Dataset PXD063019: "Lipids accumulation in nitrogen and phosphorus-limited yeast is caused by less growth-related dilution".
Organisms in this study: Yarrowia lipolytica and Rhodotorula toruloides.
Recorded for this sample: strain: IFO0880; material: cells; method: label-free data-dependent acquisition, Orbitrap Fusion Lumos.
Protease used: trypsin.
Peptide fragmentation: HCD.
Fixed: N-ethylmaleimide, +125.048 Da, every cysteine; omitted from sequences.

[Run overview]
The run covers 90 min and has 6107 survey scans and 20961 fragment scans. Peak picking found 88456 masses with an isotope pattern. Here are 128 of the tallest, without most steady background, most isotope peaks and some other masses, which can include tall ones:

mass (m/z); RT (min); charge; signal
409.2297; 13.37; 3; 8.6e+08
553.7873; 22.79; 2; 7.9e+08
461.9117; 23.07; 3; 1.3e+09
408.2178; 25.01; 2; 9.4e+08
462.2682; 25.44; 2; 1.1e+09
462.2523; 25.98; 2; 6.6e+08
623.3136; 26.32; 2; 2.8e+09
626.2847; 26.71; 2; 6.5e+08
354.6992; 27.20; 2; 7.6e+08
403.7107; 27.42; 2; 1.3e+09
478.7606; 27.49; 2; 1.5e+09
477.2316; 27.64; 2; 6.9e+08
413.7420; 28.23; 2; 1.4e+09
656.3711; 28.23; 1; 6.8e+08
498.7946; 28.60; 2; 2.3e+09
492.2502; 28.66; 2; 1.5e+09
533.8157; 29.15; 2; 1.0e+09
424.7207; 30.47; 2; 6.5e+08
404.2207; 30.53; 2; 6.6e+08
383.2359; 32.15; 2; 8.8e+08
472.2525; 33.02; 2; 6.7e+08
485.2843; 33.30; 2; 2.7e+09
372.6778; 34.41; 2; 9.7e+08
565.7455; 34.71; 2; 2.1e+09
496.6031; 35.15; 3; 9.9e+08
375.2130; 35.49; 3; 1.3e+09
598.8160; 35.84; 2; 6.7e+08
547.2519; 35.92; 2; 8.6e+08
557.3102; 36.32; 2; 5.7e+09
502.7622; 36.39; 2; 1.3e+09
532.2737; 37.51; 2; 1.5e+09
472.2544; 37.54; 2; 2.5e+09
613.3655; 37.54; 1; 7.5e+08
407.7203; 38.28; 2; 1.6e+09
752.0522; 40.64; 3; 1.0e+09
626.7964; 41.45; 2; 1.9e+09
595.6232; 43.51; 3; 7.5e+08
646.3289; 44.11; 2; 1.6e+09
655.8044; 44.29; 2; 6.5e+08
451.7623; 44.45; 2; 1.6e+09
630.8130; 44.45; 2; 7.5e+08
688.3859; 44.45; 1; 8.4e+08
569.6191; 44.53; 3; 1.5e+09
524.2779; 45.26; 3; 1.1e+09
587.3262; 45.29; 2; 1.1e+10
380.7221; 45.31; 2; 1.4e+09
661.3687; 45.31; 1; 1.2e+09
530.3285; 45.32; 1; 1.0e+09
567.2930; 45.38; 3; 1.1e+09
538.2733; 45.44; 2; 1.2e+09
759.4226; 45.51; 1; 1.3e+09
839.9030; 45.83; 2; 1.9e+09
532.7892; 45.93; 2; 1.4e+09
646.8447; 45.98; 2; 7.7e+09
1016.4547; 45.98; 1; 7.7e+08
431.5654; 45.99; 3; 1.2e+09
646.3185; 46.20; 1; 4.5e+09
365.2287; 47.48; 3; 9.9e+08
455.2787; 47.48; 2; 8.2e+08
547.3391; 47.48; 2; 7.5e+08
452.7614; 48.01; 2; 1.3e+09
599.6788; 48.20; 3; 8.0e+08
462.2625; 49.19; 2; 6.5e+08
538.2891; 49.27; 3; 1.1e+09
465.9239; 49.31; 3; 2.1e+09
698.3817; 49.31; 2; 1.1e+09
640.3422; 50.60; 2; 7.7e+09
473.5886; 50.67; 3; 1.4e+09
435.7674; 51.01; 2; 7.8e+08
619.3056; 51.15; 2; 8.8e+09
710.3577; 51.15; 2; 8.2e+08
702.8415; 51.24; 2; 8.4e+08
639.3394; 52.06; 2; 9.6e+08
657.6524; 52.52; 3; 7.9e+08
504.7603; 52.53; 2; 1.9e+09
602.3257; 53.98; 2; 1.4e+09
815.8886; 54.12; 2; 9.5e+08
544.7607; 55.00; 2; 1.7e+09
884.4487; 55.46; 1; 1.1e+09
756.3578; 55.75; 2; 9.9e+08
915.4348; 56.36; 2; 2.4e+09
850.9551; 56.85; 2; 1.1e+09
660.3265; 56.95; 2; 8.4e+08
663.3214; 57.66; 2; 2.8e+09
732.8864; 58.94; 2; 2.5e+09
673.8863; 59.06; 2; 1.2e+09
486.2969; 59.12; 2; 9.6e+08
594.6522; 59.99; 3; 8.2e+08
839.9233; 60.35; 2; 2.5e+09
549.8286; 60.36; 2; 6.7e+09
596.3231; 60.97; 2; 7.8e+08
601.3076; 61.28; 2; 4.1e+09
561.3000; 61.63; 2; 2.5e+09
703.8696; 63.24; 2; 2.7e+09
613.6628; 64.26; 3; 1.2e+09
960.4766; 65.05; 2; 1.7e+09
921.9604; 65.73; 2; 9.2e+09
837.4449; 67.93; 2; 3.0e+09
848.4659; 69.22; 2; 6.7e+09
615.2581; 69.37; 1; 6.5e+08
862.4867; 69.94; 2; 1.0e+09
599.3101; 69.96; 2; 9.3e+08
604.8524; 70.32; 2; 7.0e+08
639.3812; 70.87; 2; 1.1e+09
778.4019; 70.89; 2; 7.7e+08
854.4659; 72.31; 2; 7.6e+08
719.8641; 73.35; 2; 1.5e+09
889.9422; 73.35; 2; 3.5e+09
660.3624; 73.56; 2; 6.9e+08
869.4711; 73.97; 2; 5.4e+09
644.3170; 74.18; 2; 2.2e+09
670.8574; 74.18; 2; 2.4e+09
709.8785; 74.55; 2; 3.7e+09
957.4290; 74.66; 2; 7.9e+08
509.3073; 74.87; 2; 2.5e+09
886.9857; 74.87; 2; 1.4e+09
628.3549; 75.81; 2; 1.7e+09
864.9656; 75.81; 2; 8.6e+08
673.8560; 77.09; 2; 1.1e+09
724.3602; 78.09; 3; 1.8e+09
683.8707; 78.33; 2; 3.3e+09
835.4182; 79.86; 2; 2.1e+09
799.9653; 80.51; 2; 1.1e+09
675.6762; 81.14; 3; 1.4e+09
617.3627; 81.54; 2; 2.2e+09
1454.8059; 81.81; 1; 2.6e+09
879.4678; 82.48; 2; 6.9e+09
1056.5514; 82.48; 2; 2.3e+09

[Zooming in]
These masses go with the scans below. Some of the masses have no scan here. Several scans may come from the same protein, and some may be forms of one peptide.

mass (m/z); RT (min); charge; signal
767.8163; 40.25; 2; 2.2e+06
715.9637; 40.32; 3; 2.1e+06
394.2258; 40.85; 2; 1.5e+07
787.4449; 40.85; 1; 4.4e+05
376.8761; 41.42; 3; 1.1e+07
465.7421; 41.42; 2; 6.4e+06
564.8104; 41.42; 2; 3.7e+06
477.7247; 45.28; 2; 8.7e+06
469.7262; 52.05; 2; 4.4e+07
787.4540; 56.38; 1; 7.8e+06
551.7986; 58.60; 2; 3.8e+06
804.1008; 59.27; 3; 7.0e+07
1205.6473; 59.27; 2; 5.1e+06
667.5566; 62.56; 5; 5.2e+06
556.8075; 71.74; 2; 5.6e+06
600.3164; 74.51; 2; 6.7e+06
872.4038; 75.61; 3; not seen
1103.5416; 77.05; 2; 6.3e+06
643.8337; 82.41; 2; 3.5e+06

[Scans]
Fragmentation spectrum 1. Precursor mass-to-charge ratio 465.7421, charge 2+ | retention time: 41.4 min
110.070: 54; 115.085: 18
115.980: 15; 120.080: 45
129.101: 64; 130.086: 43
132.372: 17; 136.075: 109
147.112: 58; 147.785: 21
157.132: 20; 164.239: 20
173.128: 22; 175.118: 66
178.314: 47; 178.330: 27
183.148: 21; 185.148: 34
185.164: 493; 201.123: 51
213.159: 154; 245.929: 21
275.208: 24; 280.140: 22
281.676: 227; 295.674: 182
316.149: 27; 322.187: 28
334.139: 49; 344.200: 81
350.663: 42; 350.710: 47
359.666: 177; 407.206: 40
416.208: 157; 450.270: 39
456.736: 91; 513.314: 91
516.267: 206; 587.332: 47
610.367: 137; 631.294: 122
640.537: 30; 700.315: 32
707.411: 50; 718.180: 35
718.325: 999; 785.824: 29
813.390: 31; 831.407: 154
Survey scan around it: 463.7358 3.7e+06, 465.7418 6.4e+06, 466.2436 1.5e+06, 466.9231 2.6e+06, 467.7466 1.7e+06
Call: VLSDGHFR
Probability: 0.99
Identified fragments: 718.325: y(6), 185.164: a(2), 516.267: y(4), 359.666: y(6)(2+), 416.208: y(7)(2+), 213.159: b(2), 831.407: y(7), 631.294: y(5), 456.736: p-H2O(2+), 175.118: y(1), 110.070: Imm-H, 201.123: LS internal, 120.080: Imm-F, 350.663: y(6)-H2O(2+), 407.206: y(7)-H2O(2+), 700.315: y(6)-H2O, 322.187: y(2), 316.149: y(5)(2+), 173.128: LS-CO internal

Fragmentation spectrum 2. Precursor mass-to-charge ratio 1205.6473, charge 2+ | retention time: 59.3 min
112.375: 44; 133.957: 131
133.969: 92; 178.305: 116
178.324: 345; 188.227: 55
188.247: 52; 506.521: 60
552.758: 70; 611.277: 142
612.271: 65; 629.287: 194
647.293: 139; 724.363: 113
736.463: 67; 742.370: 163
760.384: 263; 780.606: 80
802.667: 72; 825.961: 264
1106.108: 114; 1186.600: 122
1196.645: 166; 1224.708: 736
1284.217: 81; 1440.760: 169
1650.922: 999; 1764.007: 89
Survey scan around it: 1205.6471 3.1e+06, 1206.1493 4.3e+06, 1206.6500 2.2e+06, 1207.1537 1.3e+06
Call: AQTTSSAIPITDPNRPGSVILGSK
Probability: 0.60
Identified fragments: 1650.922: y(16), 1224.708: y(12), 825.961: y(16)(2+), 760.384: b(8), 629.287: b(7)-H2O, 1440.760: y(14), 1196.645: p-H2O(2+), 742.370: b(8)-H2O, 647.293: b(7), 1186.600: b(12), 1106.108: y(22)(2+), 1764.007: y(17)

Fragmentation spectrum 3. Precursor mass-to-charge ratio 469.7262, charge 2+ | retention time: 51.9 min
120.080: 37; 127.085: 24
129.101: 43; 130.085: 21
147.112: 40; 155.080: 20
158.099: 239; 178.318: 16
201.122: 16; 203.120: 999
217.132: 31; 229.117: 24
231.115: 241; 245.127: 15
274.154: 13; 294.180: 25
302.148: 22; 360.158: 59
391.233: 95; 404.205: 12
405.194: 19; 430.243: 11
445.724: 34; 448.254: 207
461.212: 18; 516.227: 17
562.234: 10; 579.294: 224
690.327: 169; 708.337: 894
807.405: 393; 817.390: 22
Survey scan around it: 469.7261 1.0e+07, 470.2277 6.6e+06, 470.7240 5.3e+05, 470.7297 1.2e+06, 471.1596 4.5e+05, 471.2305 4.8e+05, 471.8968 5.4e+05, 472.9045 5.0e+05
Call: MVEMGPFK
Probability: 0.99
Identified fragments: 203.120: a(2), 708.337: y(6), 807.405: y(7), 231.115: b(2), 579.294: y(5), 448.254: y(4), 690.327: y(6)-H2O, 391.233: y(3), 360.158: b(3), 129.101: y(1)-H2O, 147.112: y(1), 120.080: Imm-F, 217.132: PF-CO internal, 294.180: y(2), 127.085: GP-CO internal, 229.117: VE internal, 302.148: GPF internal, 130.085: y(1)-NH3, 155.080: GP internal, 461.212: p-NH3(2+), 201.122: VE-CO internal, 245.127: PF internal, 404.205: y(7)(2+), 430.243: y(4)-H2O

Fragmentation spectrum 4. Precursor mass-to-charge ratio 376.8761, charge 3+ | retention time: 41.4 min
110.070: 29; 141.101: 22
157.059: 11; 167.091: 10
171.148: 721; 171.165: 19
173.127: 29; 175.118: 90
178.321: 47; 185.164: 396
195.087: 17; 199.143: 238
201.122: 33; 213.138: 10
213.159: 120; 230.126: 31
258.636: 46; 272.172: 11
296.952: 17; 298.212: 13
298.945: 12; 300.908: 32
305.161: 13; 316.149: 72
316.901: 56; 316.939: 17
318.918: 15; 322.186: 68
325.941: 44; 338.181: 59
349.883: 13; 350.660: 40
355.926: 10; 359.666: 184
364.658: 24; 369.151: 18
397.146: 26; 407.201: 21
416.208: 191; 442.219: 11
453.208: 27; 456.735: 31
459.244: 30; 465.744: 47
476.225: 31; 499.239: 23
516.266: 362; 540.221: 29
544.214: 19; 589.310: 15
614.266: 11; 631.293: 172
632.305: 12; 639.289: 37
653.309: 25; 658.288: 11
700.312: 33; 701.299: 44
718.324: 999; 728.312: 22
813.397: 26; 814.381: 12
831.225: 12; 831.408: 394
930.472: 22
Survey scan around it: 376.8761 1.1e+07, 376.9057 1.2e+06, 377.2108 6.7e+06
Against scan 1, the neutral mass is about 198.14 Da heavier. The two peak together, so the shorter may have broken off the longer in the ion source. The peaks in common include scan 1's y(2), y(4), y(5), y(5)(2+), y(6), y(6)(2+), y(7) and y(7)(2+).
Call: VVVLSDGHFR
Probability: 0.99
Identified fragments: 718.324: y(6), 171.148: a(2), 185.164: VL-CO internal, 831.408: y(7), 516.266: y(4), 199.143: b(2), 416.208: y(7)(2+), 359.666: y(6)(2+), 631.293: y(5), 213.159: VL internal, 175.118: y(1), 316.149: y(5)(2+), 322.186: y(2), 465.744: y(8)(2+), 258.636: y(4)(2+), 701.299: y(6)-NH3, 350.660: y(6)-H2O(2+), 700.312: y(6)-H2O, 201.122: LS internal, 230.126: y(3)(2+), 456.735: y(8)-H2O(2+), 459.244: y(3), 110.070: Imm-H, 173.127: LS-CO internal, 397.146: SDGH internal, 813.397: y(7)-H2O, 499.239: y(4)-NH3, 930.472: y(8), 407.201: y(7)-H2O(2+), 195.087: GH internal, 305.161: y(2)-NH3, 298.212: b(3), 814.381: y(7)-NH3, 614.266: y(5)-NH3, 442.219: y(3)-NH3, 167.091: GH-CO internal

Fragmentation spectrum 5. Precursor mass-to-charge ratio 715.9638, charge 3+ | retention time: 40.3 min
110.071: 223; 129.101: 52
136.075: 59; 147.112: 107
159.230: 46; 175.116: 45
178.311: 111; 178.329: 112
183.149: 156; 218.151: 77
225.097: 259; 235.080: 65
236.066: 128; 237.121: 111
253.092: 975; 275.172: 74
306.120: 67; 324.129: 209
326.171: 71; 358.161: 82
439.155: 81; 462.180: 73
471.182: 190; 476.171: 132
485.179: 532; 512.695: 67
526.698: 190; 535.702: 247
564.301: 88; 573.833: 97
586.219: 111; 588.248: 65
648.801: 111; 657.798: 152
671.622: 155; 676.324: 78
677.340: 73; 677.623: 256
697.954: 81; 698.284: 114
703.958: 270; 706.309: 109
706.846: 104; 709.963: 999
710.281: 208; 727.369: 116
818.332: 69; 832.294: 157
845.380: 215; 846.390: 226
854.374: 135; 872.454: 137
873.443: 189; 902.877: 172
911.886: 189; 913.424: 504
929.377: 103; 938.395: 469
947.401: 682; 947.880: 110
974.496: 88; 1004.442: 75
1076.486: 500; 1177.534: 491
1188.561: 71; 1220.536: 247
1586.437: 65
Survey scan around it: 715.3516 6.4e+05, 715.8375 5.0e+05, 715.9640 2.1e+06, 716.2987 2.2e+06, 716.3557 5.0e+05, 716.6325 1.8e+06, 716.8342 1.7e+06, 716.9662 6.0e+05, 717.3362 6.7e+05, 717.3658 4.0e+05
Call: DHADFMDHTYGEYSTTGAK
Probability: 0.99
Identified fragments: 709.963: p-H2O(3+), 253.092: b(2), 947.401: y(17)(2+), 485.179: b(8)(2+), 913.424: y(9), 1076.486: y(10), 1177.534: y(11), 938.395: y(17)-H2O(2+), 225.097: a(2), 677.623: y(18)(3+), 535.702: b(9)(2+), 110.071: Imm-H, 845.380: y(15)-H2O(2+), 324.129: b(3), 710.281: p-NH3(3+), 526.698: b(9)-H2O(2+), 911.886: y(16)(2+), 902.877: y(16)-H2O(2+), 832.294: b(7), 657.798: y(12)(2+), 854.374: y(15)(2+), 476.171: b(8)-H2O(2+), 727.369: y(7), 648.801: y(12)-H2O(2+), 586.219: b(5), 706.309: y(13)-H2O(2+), 147.112: y(1), 564.301: y(6), 439.155: b(4), 218.151: y(2), 275.172: y(3), 306.120: b(3)-H2O, 235.080: b(2)-H2O, 136.075: Imm-Y, 129.101: y(1)-H2O

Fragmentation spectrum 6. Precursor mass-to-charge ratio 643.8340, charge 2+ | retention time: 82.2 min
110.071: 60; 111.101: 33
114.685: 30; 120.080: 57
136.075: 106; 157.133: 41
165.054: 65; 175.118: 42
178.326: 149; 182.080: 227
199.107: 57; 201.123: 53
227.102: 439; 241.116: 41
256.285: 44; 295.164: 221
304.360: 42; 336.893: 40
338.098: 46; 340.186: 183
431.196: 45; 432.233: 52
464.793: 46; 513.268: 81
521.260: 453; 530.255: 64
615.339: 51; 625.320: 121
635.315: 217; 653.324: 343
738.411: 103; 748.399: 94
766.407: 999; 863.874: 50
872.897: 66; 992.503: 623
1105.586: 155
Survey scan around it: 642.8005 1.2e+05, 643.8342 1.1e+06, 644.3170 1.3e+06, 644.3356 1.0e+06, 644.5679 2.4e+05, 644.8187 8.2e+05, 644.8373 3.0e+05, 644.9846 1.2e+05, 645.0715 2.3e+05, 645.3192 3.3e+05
Call: SHLDSLLPELY
Probability: 0.99
Identified fragments: 766.407: b(7), 992.503: b(9), 521.260: y(4), 227.102: PE internal, 653.324: b(6), 182.080: y(1), 295.164: y(2), 635.315: p-NH3(2+), 340.186: LPE internal, 1105.586: b(10), 136.075: Imm-Y, 738.411: a(7), 748.399: b(7)-H2O, 110.071: Imm-H, 199.107: PE-CO internal, 201.123: SL internal, 432.233: b(8)(2+)

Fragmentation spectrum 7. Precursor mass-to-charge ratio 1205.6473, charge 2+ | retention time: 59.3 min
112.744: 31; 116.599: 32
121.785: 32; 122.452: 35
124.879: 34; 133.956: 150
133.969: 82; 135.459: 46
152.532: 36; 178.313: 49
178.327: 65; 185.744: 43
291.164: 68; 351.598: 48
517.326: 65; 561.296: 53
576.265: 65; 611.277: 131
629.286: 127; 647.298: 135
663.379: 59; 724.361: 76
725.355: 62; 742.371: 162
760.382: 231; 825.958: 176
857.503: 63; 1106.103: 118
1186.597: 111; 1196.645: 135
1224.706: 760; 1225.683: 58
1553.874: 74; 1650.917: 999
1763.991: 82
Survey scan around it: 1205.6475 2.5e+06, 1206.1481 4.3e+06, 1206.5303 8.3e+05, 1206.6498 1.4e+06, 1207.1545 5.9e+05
Call: AQTTSSAIPITDPNRPGSVILGSK
Probability: 0.90
Identified fragments: 1650.917: y(16), 1224.706: y(12), 760.382: b(8), 825.958: y(16)(2+), 742.371: b(8)-H2O, 1196.645: p-H2O(2+), 647.298: b(7), 629.286: b(7)-H2O, 1106.103: y(22)(2+), 1186.597: b(12), 1763.991: y(17), 1553.874: y(15), 291.164: y(3), 576.265: b(6), 517.326: y(5), 857.503: y(9)

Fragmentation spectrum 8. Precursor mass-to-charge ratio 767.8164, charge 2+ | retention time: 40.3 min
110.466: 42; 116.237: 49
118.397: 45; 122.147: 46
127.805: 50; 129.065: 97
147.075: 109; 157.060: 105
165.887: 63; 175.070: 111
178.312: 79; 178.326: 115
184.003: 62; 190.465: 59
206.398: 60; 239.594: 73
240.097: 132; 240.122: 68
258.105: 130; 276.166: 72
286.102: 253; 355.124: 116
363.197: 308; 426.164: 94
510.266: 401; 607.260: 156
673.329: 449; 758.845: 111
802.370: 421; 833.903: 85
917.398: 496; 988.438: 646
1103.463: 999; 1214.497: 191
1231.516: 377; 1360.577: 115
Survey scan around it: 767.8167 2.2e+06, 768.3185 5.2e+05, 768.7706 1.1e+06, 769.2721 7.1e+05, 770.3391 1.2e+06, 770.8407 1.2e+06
Call: SSEQDADEYFSTR
Probability: 0.99
Identified fragments: 1103.463: y(9), 988.438: y(8), 917.398: y(7), 673.329: y(5), 802.370: y(6), 510.266: y(4), 1231.516: y(10), 363.197: y(3), 286.102: b(3)-H2O, 1214.497: y(10)-NH3, 607.260: y(10)-H2O(2+), 1360.577: y(11), 175.070: b(2), 147.075: a(2), 157.060: b(2)-H2O, 276.166: y(2)

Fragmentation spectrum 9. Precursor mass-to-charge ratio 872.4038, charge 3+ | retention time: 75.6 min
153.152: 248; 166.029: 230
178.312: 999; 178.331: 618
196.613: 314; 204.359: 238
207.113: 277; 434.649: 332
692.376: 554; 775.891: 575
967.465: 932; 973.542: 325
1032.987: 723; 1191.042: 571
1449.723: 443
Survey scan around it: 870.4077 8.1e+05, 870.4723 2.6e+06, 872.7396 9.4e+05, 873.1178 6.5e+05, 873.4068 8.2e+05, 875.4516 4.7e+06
Call: YATSQMYGYTPSWALNWEYRK
Probability: 0.90
Identified fragments: 967.465: y(15)(2+), 1032.987: y(16)(2+), 775.891: y(12)(2+), 1191.042: y(19)(2+), 1449.723: y(11), 207.113: a(2)

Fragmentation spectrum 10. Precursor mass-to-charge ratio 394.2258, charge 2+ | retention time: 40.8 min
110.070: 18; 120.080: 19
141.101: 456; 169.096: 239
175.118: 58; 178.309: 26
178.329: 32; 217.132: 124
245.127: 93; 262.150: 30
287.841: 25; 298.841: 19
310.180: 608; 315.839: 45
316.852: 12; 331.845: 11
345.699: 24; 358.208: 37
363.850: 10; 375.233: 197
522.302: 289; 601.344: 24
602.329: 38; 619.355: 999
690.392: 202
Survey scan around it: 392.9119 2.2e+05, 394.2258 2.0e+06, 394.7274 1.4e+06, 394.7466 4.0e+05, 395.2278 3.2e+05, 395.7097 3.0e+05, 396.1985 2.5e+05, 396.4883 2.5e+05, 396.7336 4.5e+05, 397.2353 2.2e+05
Call: PAPFLSR
Probability: 0.99
Identified fragments: 619.355: y(5), 310.180: y(5)(2+), 141.101: a(2), 522.302: y(4), 169.096: b(2), 690.392: y(6), 375.233: y(3), 245.127: y(2)-NH3, 175.118: y(1), 602.329: y(5)-NH3, 358.208: y(3)-NH3, 262.150: y(2), 601.344: y(5)-H2O, 345.699: y(6)(2+), 120.080: Imm-F

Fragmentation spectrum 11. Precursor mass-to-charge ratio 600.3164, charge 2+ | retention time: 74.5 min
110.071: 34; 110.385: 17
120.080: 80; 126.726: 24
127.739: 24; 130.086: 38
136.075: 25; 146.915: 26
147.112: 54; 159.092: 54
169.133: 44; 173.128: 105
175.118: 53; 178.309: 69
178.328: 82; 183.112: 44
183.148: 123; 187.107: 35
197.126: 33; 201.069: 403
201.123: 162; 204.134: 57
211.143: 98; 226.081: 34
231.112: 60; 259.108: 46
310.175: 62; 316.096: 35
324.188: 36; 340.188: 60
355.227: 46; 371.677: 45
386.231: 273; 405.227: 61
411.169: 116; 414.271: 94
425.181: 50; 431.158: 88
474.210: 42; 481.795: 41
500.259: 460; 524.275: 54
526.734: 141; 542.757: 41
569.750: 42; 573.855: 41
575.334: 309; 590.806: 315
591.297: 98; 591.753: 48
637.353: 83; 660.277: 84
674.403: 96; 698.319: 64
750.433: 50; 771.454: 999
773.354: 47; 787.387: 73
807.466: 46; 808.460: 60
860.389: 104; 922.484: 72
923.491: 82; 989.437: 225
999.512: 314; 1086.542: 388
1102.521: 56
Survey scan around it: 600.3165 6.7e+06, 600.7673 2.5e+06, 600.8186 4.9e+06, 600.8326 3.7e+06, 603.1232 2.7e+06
Call: ISCPVGLVMR
Probability: 0.99
Identified fragments: 771.454: y(7), 500.259: y(8)(2+), 1086.542: y(9), 999.512: y(8), 575.334: y(5), 386.231: y(7)(2+), 201.123: b(2), 411.169: b(3)-H2O, 173.128: a(2), 674.403: y(6), 405.227: y(3), 175.118: y(1), 183.112: b(2)-H2O, 169.133: PV-CO internal, 316.096: SC internal, 197.126: PV internal

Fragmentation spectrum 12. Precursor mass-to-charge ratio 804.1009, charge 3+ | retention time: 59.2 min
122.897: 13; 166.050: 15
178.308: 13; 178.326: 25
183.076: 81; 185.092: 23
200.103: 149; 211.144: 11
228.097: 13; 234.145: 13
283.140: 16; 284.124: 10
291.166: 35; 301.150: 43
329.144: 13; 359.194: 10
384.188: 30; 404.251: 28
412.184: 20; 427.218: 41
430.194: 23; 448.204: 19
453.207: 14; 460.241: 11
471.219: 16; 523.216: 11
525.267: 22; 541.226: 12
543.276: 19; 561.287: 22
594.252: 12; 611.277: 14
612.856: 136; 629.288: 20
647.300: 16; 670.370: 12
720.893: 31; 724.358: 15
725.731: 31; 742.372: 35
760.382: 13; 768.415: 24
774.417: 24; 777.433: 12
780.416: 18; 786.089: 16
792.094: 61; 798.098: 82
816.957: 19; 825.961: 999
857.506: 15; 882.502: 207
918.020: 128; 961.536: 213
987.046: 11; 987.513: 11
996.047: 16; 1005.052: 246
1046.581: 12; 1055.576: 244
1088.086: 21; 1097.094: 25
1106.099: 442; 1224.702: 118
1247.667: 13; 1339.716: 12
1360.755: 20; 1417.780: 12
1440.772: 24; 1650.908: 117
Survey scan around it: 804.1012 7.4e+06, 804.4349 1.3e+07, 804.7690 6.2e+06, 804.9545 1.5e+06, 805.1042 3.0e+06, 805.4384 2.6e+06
The same neutral mass as scan 7, at another charge and at about the same time. Recurring here: that scan's b(7), b(8), y(3), y(9), y(12), y(16), y(16)(2+) and y(22)(2+).
Call: AQTTSSAIPITDPNRPGSVILGSK
Probability: 0.99
Identified fragments: 825.961: y(16)(2+), 1106.099: y(22)(2+), 1005.052: y(20)(2+), 1055.576: y(21)(2+), 961.536: y(19)(2+), 882.502: y(17)(2+), 200.103: b(2), 612.856: y(12)(2+), 918.020: y(18)(2+), 1224.702: y(12), 1650.908: y(16), 798.098: p-H2O(3+), 183.076: b(2)-NH3, 301.150: b(3), 427.218: PITD internal, 742.372: b(8)-H2O, 291.166: y(3), 720.893: y(14)(2+), 384.188: b(4)-H2O, 404.251: y(4), 1097.094: y(22)-H2O(2+), 1440.772: y(14), 629.288: b(7)-H2O, 816.957: y(16)-H2O(2+), 283.140: b(3)-H2O, 996.047: y(20)-H2O(2+), 647.300: b(7), 471.219: b(5)-H2O, 857.506: y(9), 234.145: y(2), 760.382: b(8), 777.433: y(15)(2+), 670.370: y(13)(2+), 1046.581: y(21)-H2O(2+), 211.144: IP internal, 284.124: b(3)-NH3, 359.194: SSAI internal

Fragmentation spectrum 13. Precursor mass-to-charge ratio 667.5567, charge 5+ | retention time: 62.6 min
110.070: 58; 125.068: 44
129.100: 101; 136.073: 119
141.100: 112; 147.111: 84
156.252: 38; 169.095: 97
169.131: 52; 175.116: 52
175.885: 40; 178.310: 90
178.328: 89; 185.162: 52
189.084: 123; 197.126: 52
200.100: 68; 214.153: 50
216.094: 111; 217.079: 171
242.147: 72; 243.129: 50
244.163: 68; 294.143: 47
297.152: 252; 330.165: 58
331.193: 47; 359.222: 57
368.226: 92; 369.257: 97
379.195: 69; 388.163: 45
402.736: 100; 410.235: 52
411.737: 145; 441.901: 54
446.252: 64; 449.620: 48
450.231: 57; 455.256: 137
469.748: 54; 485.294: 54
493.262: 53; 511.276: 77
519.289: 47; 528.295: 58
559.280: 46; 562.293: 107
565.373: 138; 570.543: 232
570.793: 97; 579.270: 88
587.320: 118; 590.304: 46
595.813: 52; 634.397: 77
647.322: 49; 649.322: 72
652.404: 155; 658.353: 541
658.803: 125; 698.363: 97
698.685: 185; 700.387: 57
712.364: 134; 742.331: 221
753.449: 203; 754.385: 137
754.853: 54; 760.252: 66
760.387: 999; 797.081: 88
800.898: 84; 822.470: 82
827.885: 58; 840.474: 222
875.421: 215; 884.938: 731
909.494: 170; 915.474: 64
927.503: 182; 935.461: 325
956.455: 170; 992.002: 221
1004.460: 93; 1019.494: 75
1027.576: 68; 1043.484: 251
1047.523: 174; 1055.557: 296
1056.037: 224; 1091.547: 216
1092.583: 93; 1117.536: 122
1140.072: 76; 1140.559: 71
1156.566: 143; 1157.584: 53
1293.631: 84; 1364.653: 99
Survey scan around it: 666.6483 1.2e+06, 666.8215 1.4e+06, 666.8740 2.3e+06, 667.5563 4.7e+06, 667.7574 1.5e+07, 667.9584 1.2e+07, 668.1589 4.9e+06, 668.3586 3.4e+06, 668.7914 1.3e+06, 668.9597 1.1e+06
Call: VLRPVSTSSQPAQLTPAHVAHLSTIYEATMK
Probability: 0.99
Identified fragments: 760.387: y(21)(3+), 884.938: y(16)(2+), 935.461: y(17)(2+), 297.152: QPA internal, 1043.484: y(9), 1056.037: y(19)(2+), 840.474: b(8), 742.331: y(6), 992.002: y(18)(2+), 1091.547: y(20)(2+), 753.449: b(7), 927.503: b(9), 1047.523: y(19)-NH3(2+), 956.455: y(8), 909.494: b(9)-H2O, 652.404: b(6), 411.737: b(8)-H2O(2+), 1156.566: y(10), 565.373: b(5), 455.256: b(9)-H2O(2+), 136.073: Imm-Y, 129.100: y(1)-H2O, 369.257: b(3), 368.226: b(7)-H2O(2+), 579.270: y(5), 147.111: y(1), 800.898: y(14)(2+), 1293.631: y(11), 822.470: b(8)-H2O, 511.276: PAQLT internal, 634.397: b(6)-H2O, 1140.072: y(21)(2+), 379.195: y(3), 110.070: Imm-H, 450.231: y(4), 185.162: a(2), 410.235: PAQL internal, 647.322: y(11)(2+)

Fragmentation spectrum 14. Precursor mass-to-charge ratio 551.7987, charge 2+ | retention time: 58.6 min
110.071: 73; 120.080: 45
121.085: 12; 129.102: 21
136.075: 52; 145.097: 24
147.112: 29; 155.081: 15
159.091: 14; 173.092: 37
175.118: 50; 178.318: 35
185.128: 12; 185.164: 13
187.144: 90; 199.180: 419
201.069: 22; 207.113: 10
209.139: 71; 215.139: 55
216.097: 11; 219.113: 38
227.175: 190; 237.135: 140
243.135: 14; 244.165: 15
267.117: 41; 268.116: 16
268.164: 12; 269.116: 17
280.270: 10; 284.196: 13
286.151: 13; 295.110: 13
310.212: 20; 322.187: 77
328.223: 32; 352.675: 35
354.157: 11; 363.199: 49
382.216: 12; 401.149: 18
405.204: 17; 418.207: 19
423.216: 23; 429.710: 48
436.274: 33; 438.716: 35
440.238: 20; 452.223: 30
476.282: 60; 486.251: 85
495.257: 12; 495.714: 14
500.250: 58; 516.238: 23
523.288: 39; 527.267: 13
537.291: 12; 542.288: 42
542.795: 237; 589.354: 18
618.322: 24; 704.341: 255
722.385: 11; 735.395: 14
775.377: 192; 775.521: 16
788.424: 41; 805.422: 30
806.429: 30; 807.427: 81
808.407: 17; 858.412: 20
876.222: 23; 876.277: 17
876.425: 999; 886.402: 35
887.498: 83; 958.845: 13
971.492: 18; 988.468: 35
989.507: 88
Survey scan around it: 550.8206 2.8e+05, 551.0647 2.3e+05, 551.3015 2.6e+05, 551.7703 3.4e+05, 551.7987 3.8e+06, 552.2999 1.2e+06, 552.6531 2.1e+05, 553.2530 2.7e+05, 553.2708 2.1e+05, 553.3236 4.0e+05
Call: LLTACISTR
Probability: 0.99
Identified fragments: 876.425: y(7), 199.180: a(2), 704.341: y(5), 542.795: p-H2O(2+), 775.377: y(6), 227.175: b(2), 187.144: LT-CO internal, 989.507: y(8), 486.251: y(8)-H2O(2+), 476.282: y(4), 215.139: LT internal, 175.118: y(1), 363.199: y(3), 429.710: y(7)-H2O(2+), 173.092: TA internal, 438.716: y(7)(2+), 352.675: y(5)(2+), 328.223: b(3), 145.097: TA-CO internal, 310.212: b(3)-H2O, 858.412: y(7)-H2O, 971.492: y(8)-H2O, 401.149: TAC internal, 155.081: TA-H2O internal, 495.257: y(8)(2+), 722.385: b(6)-H2O

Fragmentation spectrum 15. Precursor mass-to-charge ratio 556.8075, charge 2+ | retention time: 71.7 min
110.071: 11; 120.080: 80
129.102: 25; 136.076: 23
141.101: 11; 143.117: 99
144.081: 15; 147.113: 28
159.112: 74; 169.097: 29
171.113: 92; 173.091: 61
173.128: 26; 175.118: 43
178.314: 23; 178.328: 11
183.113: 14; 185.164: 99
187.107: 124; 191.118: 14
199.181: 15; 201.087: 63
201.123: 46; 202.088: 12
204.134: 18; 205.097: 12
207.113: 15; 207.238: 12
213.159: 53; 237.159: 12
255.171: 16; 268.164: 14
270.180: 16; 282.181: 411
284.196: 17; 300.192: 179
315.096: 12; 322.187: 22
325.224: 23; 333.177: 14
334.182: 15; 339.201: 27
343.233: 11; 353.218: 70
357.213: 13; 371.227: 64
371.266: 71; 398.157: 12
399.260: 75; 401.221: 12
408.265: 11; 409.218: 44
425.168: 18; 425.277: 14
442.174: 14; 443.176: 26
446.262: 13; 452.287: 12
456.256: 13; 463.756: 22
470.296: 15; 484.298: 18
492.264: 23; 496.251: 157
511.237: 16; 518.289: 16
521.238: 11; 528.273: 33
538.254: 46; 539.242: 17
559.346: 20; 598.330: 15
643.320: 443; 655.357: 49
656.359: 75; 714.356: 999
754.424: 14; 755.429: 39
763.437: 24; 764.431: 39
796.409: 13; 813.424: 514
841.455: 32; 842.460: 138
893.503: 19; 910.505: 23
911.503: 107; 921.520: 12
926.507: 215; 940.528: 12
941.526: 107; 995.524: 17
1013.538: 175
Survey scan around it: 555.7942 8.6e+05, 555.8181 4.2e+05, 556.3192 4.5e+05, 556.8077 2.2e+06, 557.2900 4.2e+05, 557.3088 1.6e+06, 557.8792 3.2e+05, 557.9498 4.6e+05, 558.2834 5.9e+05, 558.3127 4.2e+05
Call: VSLVAFSSFR
Probability: 0.99
Identified fragments: 714.356: y(6), 813.424: y(7), 643.320: y(5), 282.181: b(3)-H2O, 926.507: y(8), 300.192: b(3), 1013.538: y(9), 496.251: y(4), 187.107: b(2), 185.164: LV-CO internal, 143.117: VA-CO internal, 171.113: VA internal, 120.080: Imm-F, 399.260: b(4), 159.112: a(2), 371.266: a(4), 371.227: SLVA internal, 213.159: LV internal, 201.123: SL internal, 409.218: y(3), 175.118: y(1), 169.097: b(2)-H2O, 173.128: SL-CO internal, 463.756: y(8)(2+), 322.187: y(2), 284.196: LVA internal, 995.524: y(9)-H2O, 470.296: b(5), 183.113: SL-H2O internal, 452.287: b(5)-H2O

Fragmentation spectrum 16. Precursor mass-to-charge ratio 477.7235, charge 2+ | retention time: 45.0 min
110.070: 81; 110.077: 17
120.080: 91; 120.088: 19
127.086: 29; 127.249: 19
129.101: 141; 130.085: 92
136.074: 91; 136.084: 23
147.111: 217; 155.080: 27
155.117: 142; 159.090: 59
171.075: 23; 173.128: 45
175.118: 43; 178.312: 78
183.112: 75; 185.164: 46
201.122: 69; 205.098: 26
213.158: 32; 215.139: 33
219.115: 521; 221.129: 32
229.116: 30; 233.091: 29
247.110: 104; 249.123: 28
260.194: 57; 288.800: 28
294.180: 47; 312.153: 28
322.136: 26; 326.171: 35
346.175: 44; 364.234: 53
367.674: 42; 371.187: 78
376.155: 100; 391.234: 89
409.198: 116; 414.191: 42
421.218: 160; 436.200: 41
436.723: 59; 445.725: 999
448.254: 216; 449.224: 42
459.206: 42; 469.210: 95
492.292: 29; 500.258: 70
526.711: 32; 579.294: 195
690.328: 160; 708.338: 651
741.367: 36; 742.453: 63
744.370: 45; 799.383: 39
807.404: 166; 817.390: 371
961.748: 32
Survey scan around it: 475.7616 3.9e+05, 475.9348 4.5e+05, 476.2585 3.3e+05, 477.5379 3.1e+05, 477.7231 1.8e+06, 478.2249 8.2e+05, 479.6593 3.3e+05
Compared with scan 3, this peptide measures about 15.99 Da heavier. Shared peaks include scan 3's y(1), y(2), y(3), y(4), y(5), y(6) and y(7). Shifted by that mass: that scan's b(2) to 247.110, b(3) to 376.155.
Call: M(+15.99)VEMGPFK
Probability: 0.99
Identified fragments: 445.725: p-CH4SO(2+), 708.338: y(6), 219.115: a(2), 147.111: y(1), 448.254: y(4), 579.294: y(5), 807.404: y(7), 690.328: y(6)-H2O, 129.101: y(1)-H2O, 247.110: b(2), 376.155: b(3), 469.210: p-NH3(2+), 130.085: y(1)-NH3, 120.080: Imm-F, 391.234: y(3), 183.112: b(2)-CH4SO, 201.122: VE-CO internal, 294.180: y(2), 229.116: VE internal, 127.086: GP-CO internal, 312.153: b(3)-CH4SO, 155.080: GP internal

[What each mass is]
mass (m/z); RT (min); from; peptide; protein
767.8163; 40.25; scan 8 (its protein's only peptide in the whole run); SSEQDADEYFSTR; ER-Golgi trafficking TRAPP I complex 85 kDa subunit-domain containing protein (A0A2T0AG07) (rests on one peptide)
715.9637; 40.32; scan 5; DHADFMDHTYGEYSTTGAK; CCR4-Not complex 3'-5'-exoribonuclease subunit Ccr4 (A0A511KBR4)
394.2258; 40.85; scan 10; PAPFLSR; CCR4-Not complex 3'-5'-exoribonuclease subunit Ccr4 (A0A511KBR4)
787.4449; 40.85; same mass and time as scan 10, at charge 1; PAPFLSR; CCR4-Not complex 3'-5'-exoribonuclease subunit Ccr4 (A0A511KBR4)
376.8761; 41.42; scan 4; VVVLSDGHFR; RHTO0S23e00826g1_1 (A0A061BGK8)
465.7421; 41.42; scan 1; VLSDGHFR; RHTO0S23e00826g1_1 (A0A061BGK8)
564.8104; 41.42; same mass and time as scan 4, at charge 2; VVVLSDGHFR; RHTO0S23e00826g1_1 (A0A061BGK8)
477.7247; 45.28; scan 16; M(+15.99)VEMGPFK; Armadillo-type fold (A0A0K3CFC4)
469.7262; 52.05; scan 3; MVEMGPFK; Armadillo-type fold (A0A0K3CFC4)
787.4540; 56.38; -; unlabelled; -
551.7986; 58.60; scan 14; LLTACISTR; Armadillo-type fold (A0A0K3CFC4)
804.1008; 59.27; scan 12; AQTTSSAIPITDPNRPGSVILGSK; a variant or close relative of CCR4-Not complex 3'-5'-exoribonuclease subunit Ccr4 (A0A511KBR4)
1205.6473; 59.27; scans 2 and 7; AQTTSSAIPITDPNRPGSVILGSK; a variant or close relative of CCR4-Not complex 3'-5'-exoribonuclease subunit Ccr4 (A0A511KBR4)
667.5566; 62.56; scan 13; VLRPVSTSSQPAQLTPAHVAHLSTIYEATMK; Armadillo-type fold (A0A0K3CFC4)
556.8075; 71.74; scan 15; VSLVAFSSFR; CCR4-Not complex 3'-5'-exoribonuclease subunit Ccr4 (A0A511KBR4)
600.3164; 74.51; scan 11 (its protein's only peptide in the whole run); ISCPVGLVMR; Uncharacterized protein (A0A2T0A4F3) (rests on one peptide)
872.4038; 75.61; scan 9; YATSQMYGYTPSWALNWEYRK; CCR4-Not complex 3'-5'-exoribonuclease subunit Ccr4 (A0A511KBR4)
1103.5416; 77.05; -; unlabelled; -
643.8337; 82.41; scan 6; SHLDSLLPELY; Armadillo-type fold (A0A0K3CFC4)

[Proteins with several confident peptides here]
- Scans 1 and 4: 2 peptides of RHTO0S23e00826g1_1 (RHTO0S_23e00826g, A0A061BGK8). These scans cover residues 874-883 of its 1274 residues.
- Scans 3, 6, 13, 14 and 16: 4 peptides of Armadillo-type fold (FGENESH: predicted gene_6.8, A0A0K3CFC4). These scans cover residues 365-373, 589-619, 1106-1116 and 1128-1135 of its 1290 residues.
- Scans 5, 7, 9, 10, 12 and 15: 5 peptides of CCR4-Not complex 3'-5'-exoribonuclease subunit Ccr4 (Rt10032_c03g1422, A0A511KBR4) or of its close relatives. Scan 2 may belong here too.